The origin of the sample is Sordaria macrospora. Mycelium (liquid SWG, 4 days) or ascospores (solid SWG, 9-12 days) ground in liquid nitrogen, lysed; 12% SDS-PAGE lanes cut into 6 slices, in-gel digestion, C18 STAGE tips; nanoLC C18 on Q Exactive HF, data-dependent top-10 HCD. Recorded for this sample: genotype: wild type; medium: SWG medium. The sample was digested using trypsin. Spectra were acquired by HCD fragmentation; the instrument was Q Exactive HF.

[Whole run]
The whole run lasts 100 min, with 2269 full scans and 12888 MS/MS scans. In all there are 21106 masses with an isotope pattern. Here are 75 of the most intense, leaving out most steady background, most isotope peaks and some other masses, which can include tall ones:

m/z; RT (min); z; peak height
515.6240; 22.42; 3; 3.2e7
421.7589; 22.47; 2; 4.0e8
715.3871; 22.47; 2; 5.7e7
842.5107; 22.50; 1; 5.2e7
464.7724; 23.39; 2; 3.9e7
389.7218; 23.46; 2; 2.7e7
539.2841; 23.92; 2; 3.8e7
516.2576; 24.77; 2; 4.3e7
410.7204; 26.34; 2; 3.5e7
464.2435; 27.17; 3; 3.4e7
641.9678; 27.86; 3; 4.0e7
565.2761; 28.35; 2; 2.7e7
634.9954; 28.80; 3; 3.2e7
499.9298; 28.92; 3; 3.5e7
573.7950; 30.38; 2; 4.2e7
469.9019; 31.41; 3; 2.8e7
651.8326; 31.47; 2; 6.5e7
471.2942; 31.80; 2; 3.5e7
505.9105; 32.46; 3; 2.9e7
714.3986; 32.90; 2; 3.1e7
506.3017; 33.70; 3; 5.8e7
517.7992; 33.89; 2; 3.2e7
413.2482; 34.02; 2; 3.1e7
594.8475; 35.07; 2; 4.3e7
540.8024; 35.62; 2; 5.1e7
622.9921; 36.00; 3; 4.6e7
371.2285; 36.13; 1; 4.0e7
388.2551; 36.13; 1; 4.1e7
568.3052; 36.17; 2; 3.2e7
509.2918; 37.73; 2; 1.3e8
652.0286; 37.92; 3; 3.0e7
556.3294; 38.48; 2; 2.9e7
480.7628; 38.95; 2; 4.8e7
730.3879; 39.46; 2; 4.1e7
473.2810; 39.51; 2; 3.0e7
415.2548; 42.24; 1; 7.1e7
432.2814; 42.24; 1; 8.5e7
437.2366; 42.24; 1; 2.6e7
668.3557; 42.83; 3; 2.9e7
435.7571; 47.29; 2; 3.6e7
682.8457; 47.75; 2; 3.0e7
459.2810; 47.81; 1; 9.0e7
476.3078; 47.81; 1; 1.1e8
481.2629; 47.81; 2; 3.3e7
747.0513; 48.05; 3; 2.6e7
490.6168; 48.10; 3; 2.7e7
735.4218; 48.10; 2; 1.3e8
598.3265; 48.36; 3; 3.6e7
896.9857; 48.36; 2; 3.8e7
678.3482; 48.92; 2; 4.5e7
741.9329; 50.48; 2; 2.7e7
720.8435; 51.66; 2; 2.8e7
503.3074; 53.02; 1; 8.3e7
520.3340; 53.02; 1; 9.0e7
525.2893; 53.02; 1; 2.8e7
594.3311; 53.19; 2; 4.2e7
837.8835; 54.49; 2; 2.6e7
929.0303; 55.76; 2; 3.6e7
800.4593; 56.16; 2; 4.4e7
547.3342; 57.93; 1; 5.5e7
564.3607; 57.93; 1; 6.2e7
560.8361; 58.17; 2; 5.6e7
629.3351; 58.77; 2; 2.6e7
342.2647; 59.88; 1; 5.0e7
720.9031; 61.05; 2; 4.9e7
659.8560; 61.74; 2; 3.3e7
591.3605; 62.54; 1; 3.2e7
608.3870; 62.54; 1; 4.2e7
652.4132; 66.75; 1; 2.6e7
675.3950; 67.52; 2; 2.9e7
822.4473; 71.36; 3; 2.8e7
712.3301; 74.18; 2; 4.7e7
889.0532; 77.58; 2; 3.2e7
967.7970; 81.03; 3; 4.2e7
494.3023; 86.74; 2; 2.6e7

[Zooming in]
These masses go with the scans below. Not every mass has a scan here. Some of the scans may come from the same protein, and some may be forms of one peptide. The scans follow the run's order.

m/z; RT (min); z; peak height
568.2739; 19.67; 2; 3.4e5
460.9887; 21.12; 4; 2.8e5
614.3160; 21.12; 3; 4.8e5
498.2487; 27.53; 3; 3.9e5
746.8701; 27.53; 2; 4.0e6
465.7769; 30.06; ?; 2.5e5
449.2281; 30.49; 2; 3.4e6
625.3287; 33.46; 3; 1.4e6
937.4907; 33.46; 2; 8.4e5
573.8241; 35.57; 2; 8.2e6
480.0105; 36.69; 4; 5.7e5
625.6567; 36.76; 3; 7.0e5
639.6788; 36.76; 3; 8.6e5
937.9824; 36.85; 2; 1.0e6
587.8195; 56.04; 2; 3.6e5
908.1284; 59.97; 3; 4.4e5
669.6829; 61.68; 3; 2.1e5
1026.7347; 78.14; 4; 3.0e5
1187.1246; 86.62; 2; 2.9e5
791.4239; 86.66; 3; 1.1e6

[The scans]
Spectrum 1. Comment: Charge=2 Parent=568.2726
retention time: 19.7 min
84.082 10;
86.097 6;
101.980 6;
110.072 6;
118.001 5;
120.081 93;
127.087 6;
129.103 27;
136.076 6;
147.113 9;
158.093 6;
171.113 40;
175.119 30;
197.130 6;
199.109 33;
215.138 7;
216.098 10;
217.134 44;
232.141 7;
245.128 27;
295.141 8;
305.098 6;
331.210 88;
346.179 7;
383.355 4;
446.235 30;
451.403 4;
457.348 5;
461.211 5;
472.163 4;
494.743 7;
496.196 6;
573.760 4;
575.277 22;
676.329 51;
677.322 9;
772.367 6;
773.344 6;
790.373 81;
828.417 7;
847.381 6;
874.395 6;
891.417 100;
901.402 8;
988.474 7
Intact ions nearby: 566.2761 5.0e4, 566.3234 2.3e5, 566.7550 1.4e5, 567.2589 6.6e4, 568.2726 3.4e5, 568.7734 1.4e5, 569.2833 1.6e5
Peak labels: immonium F = 120.08, y1-NH3 = 158.09, internal PT-CO = 171.11, y1 = 175.12, internal PT = 199.11, internal TN = 216.10, a2 = 217.13, y2 = 232.14, b2 = 245.13, y3 = 331.21, b3 = 346.18, y4 = 446.24, y9++ = 494.74, y5 = 575.28, y6 = 676.33, y7-H2O = 772.37, y7-NH3 = 773.34, y7 = 790.37, y8-NH3 = 874.40, y8 = 891.42, y9 = 988.47
Ranking:
1. FPTNTEDVGR, probability 0.99

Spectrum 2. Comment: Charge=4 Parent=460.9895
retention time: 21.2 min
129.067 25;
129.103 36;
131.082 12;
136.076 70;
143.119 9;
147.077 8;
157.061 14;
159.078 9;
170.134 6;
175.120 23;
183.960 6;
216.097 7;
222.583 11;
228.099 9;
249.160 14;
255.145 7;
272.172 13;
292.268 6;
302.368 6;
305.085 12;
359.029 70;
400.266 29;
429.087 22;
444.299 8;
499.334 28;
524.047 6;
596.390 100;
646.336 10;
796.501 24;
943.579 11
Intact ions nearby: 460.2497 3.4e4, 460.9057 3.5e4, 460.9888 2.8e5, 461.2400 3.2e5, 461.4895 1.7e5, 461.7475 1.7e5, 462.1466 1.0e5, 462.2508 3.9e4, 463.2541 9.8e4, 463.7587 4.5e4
Peak labels: b2 = 129.07, internal AS-CO = 131.08, internal AS = 159.08, y1 = 175.12, b3 = 216.10, y2-NH3 = 255.15, y2 = 272.17, y3 = 400.27, y4 = 499.33, y5 = 596.39, y7 = 796.50, y8 = 943.58
Ranking:
1. GASSANTGDHFSIPVKPR, probability 0.99

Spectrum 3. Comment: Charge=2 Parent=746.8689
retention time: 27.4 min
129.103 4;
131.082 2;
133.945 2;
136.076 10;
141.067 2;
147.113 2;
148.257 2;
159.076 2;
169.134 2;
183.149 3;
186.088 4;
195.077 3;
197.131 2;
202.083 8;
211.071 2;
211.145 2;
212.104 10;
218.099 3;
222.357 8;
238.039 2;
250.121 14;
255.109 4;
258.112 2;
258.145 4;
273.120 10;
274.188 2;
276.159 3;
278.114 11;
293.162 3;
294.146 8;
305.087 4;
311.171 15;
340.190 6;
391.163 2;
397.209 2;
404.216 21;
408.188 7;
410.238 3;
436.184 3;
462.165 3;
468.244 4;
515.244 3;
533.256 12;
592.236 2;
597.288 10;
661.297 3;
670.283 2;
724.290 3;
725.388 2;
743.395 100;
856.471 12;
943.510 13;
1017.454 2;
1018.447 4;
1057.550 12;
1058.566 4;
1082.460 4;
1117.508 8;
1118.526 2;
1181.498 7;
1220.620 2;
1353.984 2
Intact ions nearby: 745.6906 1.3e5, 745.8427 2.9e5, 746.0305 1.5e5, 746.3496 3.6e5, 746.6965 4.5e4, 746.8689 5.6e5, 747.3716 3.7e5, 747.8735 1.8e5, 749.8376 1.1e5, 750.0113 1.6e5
Peak labels: y1-H2O = 129.10, a2 = 131.08, immonium Y = 136.08, b2-H2O = 141.07, y1 = 147.11, b2 = 159.08, internal IP-CO = 183.15, internal SN = 202.08, internal IP = 211.15, internal NY-CO = 250.12, b3-H2O = 255.11, y2-H2O = 258.15, b3 = 273.12, y2 = 276.16, internal NY = 278.11, internal PLE = 340.19, internal PLEG = 397.21, y4 = 404.22, a4 = 408.19, b4 = 436.18, internal PLEGA = 468.24, y5-H2O = 515.24, y5 = 533.26, internal PLEGAE = 597.29, y7-H2O = 725.39, y7 = 743.40, y8 = 856.47, y9 = 943.51, y10 = 1057.55, y11 = 1220.62
Ranking:
1. ASNYNSIPLEGAEK, probability 0.99

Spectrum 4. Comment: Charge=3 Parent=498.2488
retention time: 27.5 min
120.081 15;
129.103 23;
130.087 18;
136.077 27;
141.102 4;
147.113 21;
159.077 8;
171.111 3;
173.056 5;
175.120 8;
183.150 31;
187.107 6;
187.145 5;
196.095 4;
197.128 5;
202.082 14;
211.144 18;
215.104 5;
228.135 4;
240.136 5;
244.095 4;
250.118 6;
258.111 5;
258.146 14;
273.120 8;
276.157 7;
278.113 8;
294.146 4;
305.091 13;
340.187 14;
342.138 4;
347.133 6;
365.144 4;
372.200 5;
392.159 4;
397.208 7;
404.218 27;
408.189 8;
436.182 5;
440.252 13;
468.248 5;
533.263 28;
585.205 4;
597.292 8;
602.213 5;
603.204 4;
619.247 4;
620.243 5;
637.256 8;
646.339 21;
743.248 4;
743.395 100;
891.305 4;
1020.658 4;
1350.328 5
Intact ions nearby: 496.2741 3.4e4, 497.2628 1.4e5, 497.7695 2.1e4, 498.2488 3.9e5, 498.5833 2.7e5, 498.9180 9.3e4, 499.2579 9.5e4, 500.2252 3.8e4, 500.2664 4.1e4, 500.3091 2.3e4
The same neutral mass as scan 3, at another charge and at about the same time. Shared peaks include that scan's b2, b3, b4, y1, y2, y4, y5 and y7.
Peak labels: y1-H2O = 129.10, y1-NH3 = 130.09, immonium Y = 136.08, y1 = 147.11, b2 = 159.08, internal IP-CO = 183.15, internal SN = 202.08, internal IP = 211.14, internal NY-CO = 250.12, internal EGA = 258.11, y2-H2O = 258.15, b3 = 273.12, y2 = 276.16, internal NY = 278.11, internal PLE = 340.19, internal SNY-H2O = 347.13, internal SNY = 365.14, y7++ = 372.20, internal NYN = 392.16, internal PLEG = 397.21, y4 = 404.22, a4 = 408.19, b4 = 436.18, internal PLEGA = 468.25, y5 = 533.26, internal PLEGAE = 597.29, b6-H2O = 619.25, b6-NH3 = 620.24, b6 = 637.26, y6 = 646.34, y7 = 743.40
Ranking:
1. ASNYNSIPLEGAEK, probability 0.99

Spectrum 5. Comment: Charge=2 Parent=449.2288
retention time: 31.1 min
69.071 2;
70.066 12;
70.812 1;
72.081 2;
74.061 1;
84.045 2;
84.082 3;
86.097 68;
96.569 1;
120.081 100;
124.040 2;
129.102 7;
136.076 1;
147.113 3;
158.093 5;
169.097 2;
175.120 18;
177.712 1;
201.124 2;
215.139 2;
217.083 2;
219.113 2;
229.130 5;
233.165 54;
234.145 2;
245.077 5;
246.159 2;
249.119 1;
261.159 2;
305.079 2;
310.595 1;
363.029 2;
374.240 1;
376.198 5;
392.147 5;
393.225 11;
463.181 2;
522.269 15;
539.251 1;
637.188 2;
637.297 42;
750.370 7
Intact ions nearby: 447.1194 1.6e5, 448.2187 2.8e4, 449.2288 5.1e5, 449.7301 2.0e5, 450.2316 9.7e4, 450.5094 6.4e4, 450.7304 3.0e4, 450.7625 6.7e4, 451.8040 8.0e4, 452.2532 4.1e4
Peak labels: immonium E-H2O = 84.05, immonium L/I = 86.10, immonium F = 120.08, y1-NH3 = 158.09, y1 = 175.12, internal DE-CO = 217.08, internal FA = 219.11, y2-NH3 = 229.13, a2 = 233.17, internal DE = 245.08, y2 = 246.16, b2 = 261.16, y3-NH3 = 376.20, internal DEF = 392.15, y3 = 393.23, internal DEFA = 463.18, y4 = 522.27, y5 = 637.30
Ranking:
1. FIDEFAR, probability 0.99

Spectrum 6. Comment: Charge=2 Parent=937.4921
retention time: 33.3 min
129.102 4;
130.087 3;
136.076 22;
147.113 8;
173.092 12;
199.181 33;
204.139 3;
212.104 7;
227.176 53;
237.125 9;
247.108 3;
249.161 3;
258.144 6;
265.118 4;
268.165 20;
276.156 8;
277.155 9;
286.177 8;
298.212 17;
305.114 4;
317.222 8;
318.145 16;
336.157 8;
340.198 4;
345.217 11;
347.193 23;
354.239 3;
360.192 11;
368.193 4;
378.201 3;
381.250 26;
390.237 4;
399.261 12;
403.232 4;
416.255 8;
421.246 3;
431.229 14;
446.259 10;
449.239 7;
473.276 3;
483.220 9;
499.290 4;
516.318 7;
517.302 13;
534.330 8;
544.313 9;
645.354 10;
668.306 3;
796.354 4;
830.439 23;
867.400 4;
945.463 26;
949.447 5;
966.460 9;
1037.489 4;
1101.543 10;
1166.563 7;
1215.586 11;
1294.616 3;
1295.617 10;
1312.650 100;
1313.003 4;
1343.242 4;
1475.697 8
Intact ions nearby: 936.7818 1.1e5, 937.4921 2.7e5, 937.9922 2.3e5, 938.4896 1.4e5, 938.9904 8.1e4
Peak labels: y1-H2O = 129.10, y1-NH3 = 130.09, immonium Y = 136.08, y1 = 147.11, internal AT = 173.09, a2 = 199.18, internal PN = 212.10, b2 = 227.18, internal TY-CO = 237.13, internal TY-H2O = 247.11, y2-H2O = 258.14, internal TY = 265.12, internal LAT-H2O = 268.17, y2 = 276.16, internal LAT = 286.18, b3 = 298.21, internal ATY-H2O = 318.15, internal ATY = 336.16, y3 = 347.19, internal PNGV = 368.19, b4-H2O = 381.25, b4 = 399.26, y4 = 446.26, internal LATY = 449.24, internal PNGVD = 483.22, y5-H2O = 499.29, y5 = 517.30, b5-H2O = 544.31, y6 = 645.35, b8 = 830.44, y9 = 945.46, b11 = 1101.54, y12 = 1215.59, y13-H2O = 1294.62, y13-NH3 = 1295.62, y13 = 1312.65, y14 = 1475.70
Ranking:
1. LLATYPNGVDGQQAVAEK, probability 0.99

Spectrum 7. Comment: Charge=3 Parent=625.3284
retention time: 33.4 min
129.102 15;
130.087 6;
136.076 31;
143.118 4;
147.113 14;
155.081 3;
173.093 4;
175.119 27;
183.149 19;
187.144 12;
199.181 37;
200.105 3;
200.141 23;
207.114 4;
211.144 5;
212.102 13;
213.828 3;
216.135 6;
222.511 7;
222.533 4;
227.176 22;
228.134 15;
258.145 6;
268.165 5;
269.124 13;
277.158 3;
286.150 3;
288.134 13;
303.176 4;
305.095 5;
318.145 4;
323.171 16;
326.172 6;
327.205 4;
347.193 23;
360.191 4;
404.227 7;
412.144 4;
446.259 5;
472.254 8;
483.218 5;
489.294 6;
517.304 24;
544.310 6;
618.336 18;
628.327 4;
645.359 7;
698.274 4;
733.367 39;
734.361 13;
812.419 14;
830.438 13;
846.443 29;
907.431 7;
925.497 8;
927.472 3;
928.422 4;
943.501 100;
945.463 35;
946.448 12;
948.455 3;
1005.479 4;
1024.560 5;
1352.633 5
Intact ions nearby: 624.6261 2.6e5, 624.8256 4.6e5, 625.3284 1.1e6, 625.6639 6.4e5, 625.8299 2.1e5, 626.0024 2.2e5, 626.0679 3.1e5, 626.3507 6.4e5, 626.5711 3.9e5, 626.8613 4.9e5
The same neutral mass as scan 6, in a different charge state and at about the same time. Recurring here: that scan's b2, b8, y1, y3, y4, y5, y6 and y9.
Peak labels: y1-H2O = 129.10, y1-NH3 = 130.09, immonium Y = 136.08, y1 = 147.11, a2 = 199.18, b2 = 227.18, y2-H2O = 258.15, internal PNG = 269.12, y3 = 347.19, y4 = 446.26, internal PNGVD = 483.22, y5 = 517.30, b5-H2O = 544.31, y6-NH3 = 628.33, y6 = 645.36, b8 = 830.44, y9 = 945.46
Ranking:
1. LLATYPNGVDGQQAVAEK, probability 0.90
Another precursor seems to contribute: ASFPLDEWKR, 2+, precursor 624.83. Ions: y1 = 175.12, y3 = 489.29, y4 = 618.34, y5 = 733.37, y6 = 846.44, y7 = 943.50

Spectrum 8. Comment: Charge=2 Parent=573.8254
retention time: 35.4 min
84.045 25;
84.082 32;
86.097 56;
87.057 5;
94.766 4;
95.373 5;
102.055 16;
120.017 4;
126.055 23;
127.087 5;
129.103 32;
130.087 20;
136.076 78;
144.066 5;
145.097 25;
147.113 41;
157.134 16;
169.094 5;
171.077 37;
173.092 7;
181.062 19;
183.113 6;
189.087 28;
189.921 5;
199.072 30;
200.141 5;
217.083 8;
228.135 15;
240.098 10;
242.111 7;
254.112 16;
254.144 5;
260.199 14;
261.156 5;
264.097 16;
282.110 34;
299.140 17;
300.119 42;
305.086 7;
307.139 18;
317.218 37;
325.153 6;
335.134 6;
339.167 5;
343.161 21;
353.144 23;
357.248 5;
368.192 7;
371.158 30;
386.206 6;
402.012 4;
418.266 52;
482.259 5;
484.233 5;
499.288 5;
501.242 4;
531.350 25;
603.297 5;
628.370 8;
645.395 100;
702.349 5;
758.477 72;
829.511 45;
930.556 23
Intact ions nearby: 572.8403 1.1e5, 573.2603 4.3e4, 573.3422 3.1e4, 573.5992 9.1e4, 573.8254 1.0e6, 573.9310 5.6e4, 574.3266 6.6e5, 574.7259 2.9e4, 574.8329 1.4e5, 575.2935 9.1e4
Peak labels: immonium E-H2O = 84.05, immonium K-NH3 = 84.08, immonium L/I = 86.10, immonium N = 87.06, a1 = 102.06, y1-H2O = 129.10, y1-NH3 = 130.09, internal TA-CO = 145.10, y1 = 147.11, internal TA = 173.09, a2 = 189.09, b2-H2O = 199.07, internal LN-CO = 200.14, b2 = 217.08, internal LN = 228.14, y2 = 260.20, b3-H2O = 300.12, y3 = 317.22, b4-H2O = 371.16, internal NLTG = 386.21, y4 = 418.27, b5-H2O = 484.23, y5 = 531.35, y6-NH3 = 628.37, y6 = 645.40, y7 = 758.48, y8 = 829.51, y9 = 930.56
Ranking:
1. ESTALNLTGLK, probability 0.99

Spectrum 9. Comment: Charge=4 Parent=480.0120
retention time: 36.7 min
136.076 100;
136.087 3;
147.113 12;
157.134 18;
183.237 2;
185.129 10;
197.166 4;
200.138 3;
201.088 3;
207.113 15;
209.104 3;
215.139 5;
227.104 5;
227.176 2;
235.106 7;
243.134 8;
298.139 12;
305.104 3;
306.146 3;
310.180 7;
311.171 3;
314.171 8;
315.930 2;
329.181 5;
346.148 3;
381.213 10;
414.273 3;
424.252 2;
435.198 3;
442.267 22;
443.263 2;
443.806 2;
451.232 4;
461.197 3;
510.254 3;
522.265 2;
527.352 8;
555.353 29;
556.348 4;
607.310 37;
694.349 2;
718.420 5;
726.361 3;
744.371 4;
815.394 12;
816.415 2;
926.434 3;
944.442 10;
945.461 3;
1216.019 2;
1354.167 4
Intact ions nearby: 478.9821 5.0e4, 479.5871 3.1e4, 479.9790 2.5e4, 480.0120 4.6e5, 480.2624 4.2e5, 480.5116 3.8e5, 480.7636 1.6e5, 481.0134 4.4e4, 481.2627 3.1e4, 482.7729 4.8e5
Peak labels: immonium Y = 136.08, y1 = 147.11, internal AL-CO = 157.13, internal AL = 185.13, b2 = 200.14, internal AE = 201.09, internal AH = 209.10, internal EL-CO = 215.14, internal PE = 227.10, internal LI = 227.18, internal EL = 243.13, internal PEA = 298.14, internal YAA = 306.15, y2 = 310.18, b3-H2O = 311.17, internal AEL = 314.17, b3 = 329.18, y3 = 381.21, a4 = 414.27, b4-H2O = 424.25, internal EAHP = 435.20, b4 = 442.27, internal LEAH = 451.23, y4 = 510.25, b5 = 555.35, y5 = 607.31, b6 = 718.42, y6-H2O = 726.36, y6 = 744.37, y7 = 815.39, y8-H2O = 926.43, y8 = 944.44
Ranking:
1. KAELIYAALEAHPEAYK, probability 0.99

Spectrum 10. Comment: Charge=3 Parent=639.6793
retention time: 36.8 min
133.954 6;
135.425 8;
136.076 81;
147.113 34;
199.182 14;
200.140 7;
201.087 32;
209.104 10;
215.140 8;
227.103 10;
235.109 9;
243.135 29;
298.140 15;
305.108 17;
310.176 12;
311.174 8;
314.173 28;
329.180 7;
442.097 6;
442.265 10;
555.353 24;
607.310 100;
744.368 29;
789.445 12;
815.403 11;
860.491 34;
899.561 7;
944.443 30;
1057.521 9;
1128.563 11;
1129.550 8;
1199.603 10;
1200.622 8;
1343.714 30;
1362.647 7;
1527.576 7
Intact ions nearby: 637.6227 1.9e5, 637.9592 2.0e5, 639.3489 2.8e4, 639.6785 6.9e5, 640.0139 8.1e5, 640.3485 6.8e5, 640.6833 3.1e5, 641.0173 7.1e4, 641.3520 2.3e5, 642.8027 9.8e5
Same neutral mass as scan 9, at another charge and at about the same time. Shared peaks include scan 9's b4, b5, y1, y2, y5, y6, y7 and y8.
Peak labels: immonium Y = 136.08, y1 = 147.11, b2 = 200.14, internal AE = 201.09, internal AH = 209.10, internal EL-CO = 215.14, internal PE = 227.10, internal YA = 235.11, internal EL = 243.14, internal PEA = 298.14, y2 = 310.18, b3-H2O = 311.17, internal AEL = 314.17, b3 = 329.18, b4 = 442.27, b5 = 555.35, y5 = 607.31, y6 = 744.37, b7 = 789.45, y7 = 815.40, b8 = 860.49, y8 = 944.44, y9 = 1057.52, y10 = 1128.56, y11 = 1199.60, y12 = 1362.65
Ranking:
1. KAELIYAALEAHPEAYK, probability 0.99

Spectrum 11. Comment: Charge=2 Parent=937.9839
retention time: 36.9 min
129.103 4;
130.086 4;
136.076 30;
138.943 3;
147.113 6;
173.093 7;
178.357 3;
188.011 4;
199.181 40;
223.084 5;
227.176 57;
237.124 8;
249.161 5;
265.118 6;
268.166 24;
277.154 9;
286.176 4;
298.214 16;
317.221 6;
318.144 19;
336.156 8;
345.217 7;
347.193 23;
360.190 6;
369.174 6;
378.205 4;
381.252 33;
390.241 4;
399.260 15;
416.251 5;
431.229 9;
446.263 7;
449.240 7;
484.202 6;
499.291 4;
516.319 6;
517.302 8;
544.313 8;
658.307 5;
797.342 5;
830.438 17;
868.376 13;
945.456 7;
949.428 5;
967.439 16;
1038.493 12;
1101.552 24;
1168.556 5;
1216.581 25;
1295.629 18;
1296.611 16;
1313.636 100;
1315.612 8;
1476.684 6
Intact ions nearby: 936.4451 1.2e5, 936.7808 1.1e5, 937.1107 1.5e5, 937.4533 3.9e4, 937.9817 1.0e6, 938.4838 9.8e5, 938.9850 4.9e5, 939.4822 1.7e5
Relative to scan 6, the neutral mass is about 0.98 Da heavier. The peaks in common include scan 6's b2, b3, b4, y1, y3, y4, y5 and y9. Shifted by that mass: that scan's y12 to 1216.58, y13 to 1313.64, y14 to 1476.68.
Peak labels: y1-H2O = 129.10, y1-NH3 = 130.09, immonium Y = 136.08, y1 = 147.11, internal AT = 173.09, a2 = 199.18, b2 = 227.18, internal TY-CO = 237.12, internal TY = 265.12, internal LAT-H2O = 268.17, internal LAT = 286.18, b3 = 298.21, internal ATY-H2O = 318.14, internal ATY = 336.16, y3 = 347.19, internal PN[Deamidated]GV = 369.17, b4-H2O = 381.25, b4 = 399.26, y4 = 446.26, internal LATY = 449.24, internal PN[Deamidated]GVD = 484.20, y5-H2O = 499.29, y5 = 517.30, b5-H2O = 544.31, y8 = 830.44, y9 = 945.46, y11 = 1101.55, y12 = 1216.58, y13-H2O = 1295.63, y13-NH3 = 1296.61, y13 = 1313.64, y14 = 1476.68
Ranking:
1. LLATYPN[Deamidated]GVDGQQAVAEK, probability 0.99

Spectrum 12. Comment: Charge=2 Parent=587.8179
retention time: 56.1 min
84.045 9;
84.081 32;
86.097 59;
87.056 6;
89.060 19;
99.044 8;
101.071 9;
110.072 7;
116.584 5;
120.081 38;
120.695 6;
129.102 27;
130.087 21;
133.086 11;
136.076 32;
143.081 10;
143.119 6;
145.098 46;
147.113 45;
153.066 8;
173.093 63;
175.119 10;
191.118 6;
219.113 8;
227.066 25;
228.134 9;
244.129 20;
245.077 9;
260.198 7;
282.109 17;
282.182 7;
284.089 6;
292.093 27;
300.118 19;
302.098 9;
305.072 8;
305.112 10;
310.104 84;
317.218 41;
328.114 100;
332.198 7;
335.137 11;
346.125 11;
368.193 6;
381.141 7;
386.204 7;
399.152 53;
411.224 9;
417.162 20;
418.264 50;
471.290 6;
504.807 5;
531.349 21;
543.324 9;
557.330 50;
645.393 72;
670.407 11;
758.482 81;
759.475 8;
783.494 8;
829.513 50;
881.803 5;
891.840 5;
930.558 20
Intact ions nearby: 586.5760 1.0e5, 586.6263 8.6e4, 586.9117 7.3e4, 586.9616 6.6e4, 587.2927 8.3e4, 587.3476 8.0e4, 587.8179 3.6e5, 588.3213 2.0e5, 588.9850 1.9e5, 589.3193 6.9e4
Relative to scan 8, the neutral mass is about 27.99 Da heavier. Shared peaks include that scan's y2, y3, y4, y5, y6, y7, y8 and y9.
Peak labels: immonium E-H2O = 84.05, immonium K-NH3 = 84.08, immonium L/I = 86.10, immonium N = 87.06, y1-H2O = 129.10, y1-NH3 = 130.09, internal TA-CO = 145.10, y1 = 147.11, internal TA = 173.09, b2-H2O = 227.07, internal LN = 228.13, b2 = 245.08, y2 = 260.20, y3 = 317.22, b3-H2O = 328.11, b3 = 346.13, internal NLTG = 386.20, b4-H2O = 399.15, b4 = 417.16, y4 = 418.26, y5 = 531.35, y6 = 645.39, y7 = 758.48, y8 = 829.51, y9 = 930.56
Ranking:
1. [Formyl]-ESTALNLTGLK, probability 0.80
2. ES[Formyl]TALNLTGLK, probability 0.10
The site of the modification is ambiguous.

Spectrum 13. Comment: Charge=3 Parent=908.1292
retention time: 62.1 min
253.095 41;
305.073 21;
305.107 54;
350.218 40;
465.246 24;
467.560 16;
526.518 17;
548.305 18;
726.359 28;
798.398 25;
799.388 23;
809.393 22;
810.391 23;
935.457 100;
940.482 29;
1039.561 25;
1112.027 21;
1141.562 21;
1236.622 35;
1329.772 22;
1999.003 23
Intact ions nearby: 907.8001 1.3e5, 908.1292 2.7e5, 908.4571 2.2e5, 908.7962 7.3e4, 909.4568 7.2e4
Peak labels: nothing assigned
Ranking: no confident match

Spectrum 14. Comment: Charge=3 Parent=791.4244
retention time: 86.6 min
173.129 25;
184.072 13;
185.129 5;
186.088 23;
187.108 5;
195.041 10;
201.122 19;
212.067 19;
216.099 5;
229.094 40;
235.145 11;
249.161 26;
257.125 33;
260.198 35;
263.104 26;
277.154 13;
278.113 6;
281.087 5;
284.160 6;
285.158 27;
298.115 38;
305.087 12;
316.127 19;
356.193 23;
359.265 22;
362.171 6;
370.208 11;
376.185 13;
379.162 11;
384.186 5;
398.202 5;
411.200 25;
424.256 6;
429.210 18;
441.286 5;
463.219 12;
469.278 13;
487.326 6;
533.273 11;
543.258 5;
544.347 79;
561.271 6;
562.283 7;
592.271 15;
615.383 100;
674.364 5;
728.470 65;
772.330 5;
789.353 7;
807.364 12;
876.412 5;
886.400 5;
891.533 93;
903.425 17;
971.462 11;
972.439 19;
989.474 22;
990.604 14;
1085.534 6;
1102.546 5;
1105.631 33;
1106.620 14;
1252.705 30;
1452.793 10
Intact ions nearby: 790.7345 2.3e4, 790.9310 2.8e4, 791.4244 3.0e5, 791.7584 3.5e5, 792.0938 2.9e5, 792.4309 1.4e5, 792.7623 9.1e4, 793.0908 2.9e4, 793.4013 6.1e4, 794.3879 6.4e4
Peak labels: internal SL-CO = 173.13, internal IA = 185.13, internal GQ = 186.09, internal SL = 201.12, b2-NH3 = 212.07, internal NT = 216.10, b2 = 229.09, internal LY-CO = 249.16, internal AGQ = 257.13, y2 = 260.20, internal FD = 263.10, internal LY = 277.15, internal YN = 278.11, internal GQV = 285.16, b3-H2O = 298.12, b3 = 316.13, internal AGQV = 356.19, y3 = 359.27, internal FDV = 362.17, internal IAGQ = 370.21, internal IFD = 376.19, internal YNT = 379.16, b4-H2O = 411.20, b4 = 429.21, internal SIFD = 463.22, y4 = 487.33, y5 = 544.35, b5 = 592.27, y6 = 615.38, y7 = 728.47, b7-H2O = 789.35, b7 = 807.36, y8 = 891.53, b8-NH3 = 903.43, b9-H2O = 989.47, y9 = 990.60, b10-H2O = 1102.55, y10 = 1105.63, y11 = 1252.71
Ranking:
1. NNSLYNTLSIFDVYIAGQVLK, probability 0.99

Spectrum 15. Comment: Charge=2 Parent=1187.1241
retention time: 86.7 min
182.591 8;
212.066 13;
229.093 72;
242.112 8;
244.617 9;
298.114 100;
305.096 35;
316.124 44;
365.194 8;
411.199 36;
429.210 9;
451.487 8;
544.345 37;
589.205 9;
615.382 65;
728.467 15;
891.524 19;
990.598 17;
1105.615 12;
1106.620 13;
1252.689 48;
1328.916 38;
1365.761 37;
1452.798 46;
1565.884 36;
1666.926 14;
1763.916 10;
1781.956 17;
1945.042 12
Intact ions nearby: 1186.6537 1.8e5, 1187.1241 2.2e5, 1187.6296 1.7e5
Compared with scan 14, this peptide measures about 0.98 Da heavier. Shared peaks include scan 14's b4, y5, y6, y7, y8, y9, y10 and y11.
Peak labels: b2-NH3 = 212.07, b2 = 229.09, b3-H2O = 298.11, b3 = 316.12, b4-H2O = 411.20, b4 = 429.21, y5 = 544.35, y6 = 615.38, y7 = 728.47, y8 = 891.52, y9 = 990.60, y10 = 1105.62, y10 iso1 = 1106.62, y11 = 1252.69, y12 = 1365.76, y13 = 1452.80, y14 = 1565.88, y15 = 1666.93, y16 = 1781.96, y17 = 1945.04
Ranking:
1. NNSLYN[Deamidated]TLSIFDVYIAGQVLK, probability 0.90

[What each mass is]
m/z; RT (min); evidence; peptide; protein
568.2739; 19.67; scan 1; FPTNTEDVGR; RmlD-like substrate binding domain-containing protein (A0A8S8ZUG2)
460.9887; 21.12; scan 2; GASSANTGDHFSIPVKPR; D-arabinitol 2-dehydrogenase (A0A8S8ZYX7)
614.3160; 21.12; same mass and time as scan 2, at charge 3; GASSANTGDHFSIPVKPR; D-arabinitol 2-dehydrogenase (A0A8S8ZYX7)
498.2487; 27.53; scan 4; ASNYNSIPLEGAEK; phosphoserine transaminase (A0A8S9A163)
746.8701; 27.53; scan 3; ASNYNSIPLEGAEK; phosphoserine transaminase (A0A8S9A163)
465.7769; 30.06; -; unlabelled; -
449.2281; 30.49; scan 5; FIDEFAR; phosphoserine transaminase (A0A8S9A163)
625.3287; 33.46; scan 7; LLATYPNGVDGQQAVAEK; phosphoserine transaminase (A0A8S9A163)
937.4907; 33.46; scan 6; LLATYPNGVDGQQAVAEK; phosphoserine transaminase (A0A8S9A163)
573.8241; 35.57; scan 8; ESTALNLTGLK; phosphoserine transaminase (A0A8S9A163)
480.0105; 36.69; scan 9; KAELIYAALEAHPEAYK; phosphoserine transaminase (A0A8S9A163)
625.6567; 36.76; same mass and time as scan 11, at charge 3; LLATYPN[Deamidated]GVDGQQAVAEK; phosphoserine transaminase (A0A8S9A163)
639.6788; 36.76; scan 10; KAELIYAALEAHPEAYK; phosphoserine transaminase (A0A8S9A163)
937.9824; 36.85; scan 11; LLATYPN[Deamidated]GVDGQQAVAEK; phosphoserine transaminase (A0A8S9A163)
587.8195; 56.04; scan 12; [Formyl]-ESTALNLTGLK (site uncertain); phosphoserine transaminase (A0A8S9A163)
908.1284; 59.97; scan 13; unlabelled; -
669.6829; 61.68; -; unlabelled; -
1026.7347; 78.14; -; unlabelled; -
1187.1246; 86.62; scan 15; NNSLYN[Deamidated]TLSIFDVYIAGQVLK; phosphoserine transaminase (A0A8S9A163)
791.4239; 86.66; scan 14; NNSLYNTLSIFDVYIAGQVLK; phosphoserine transaminase (A0A8S9A163)

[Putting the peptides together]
- Scans 3, 4, 5, 6, 7, 8, 9, 10, 11, 12, 14 and 15: 6 peptides of phosphoserine transaminase (SMACR_04494, A0A8S9A163). These scans cover residues 298-318, 320-354, 387-397, 407-420 and 424-430 of its 431 residues.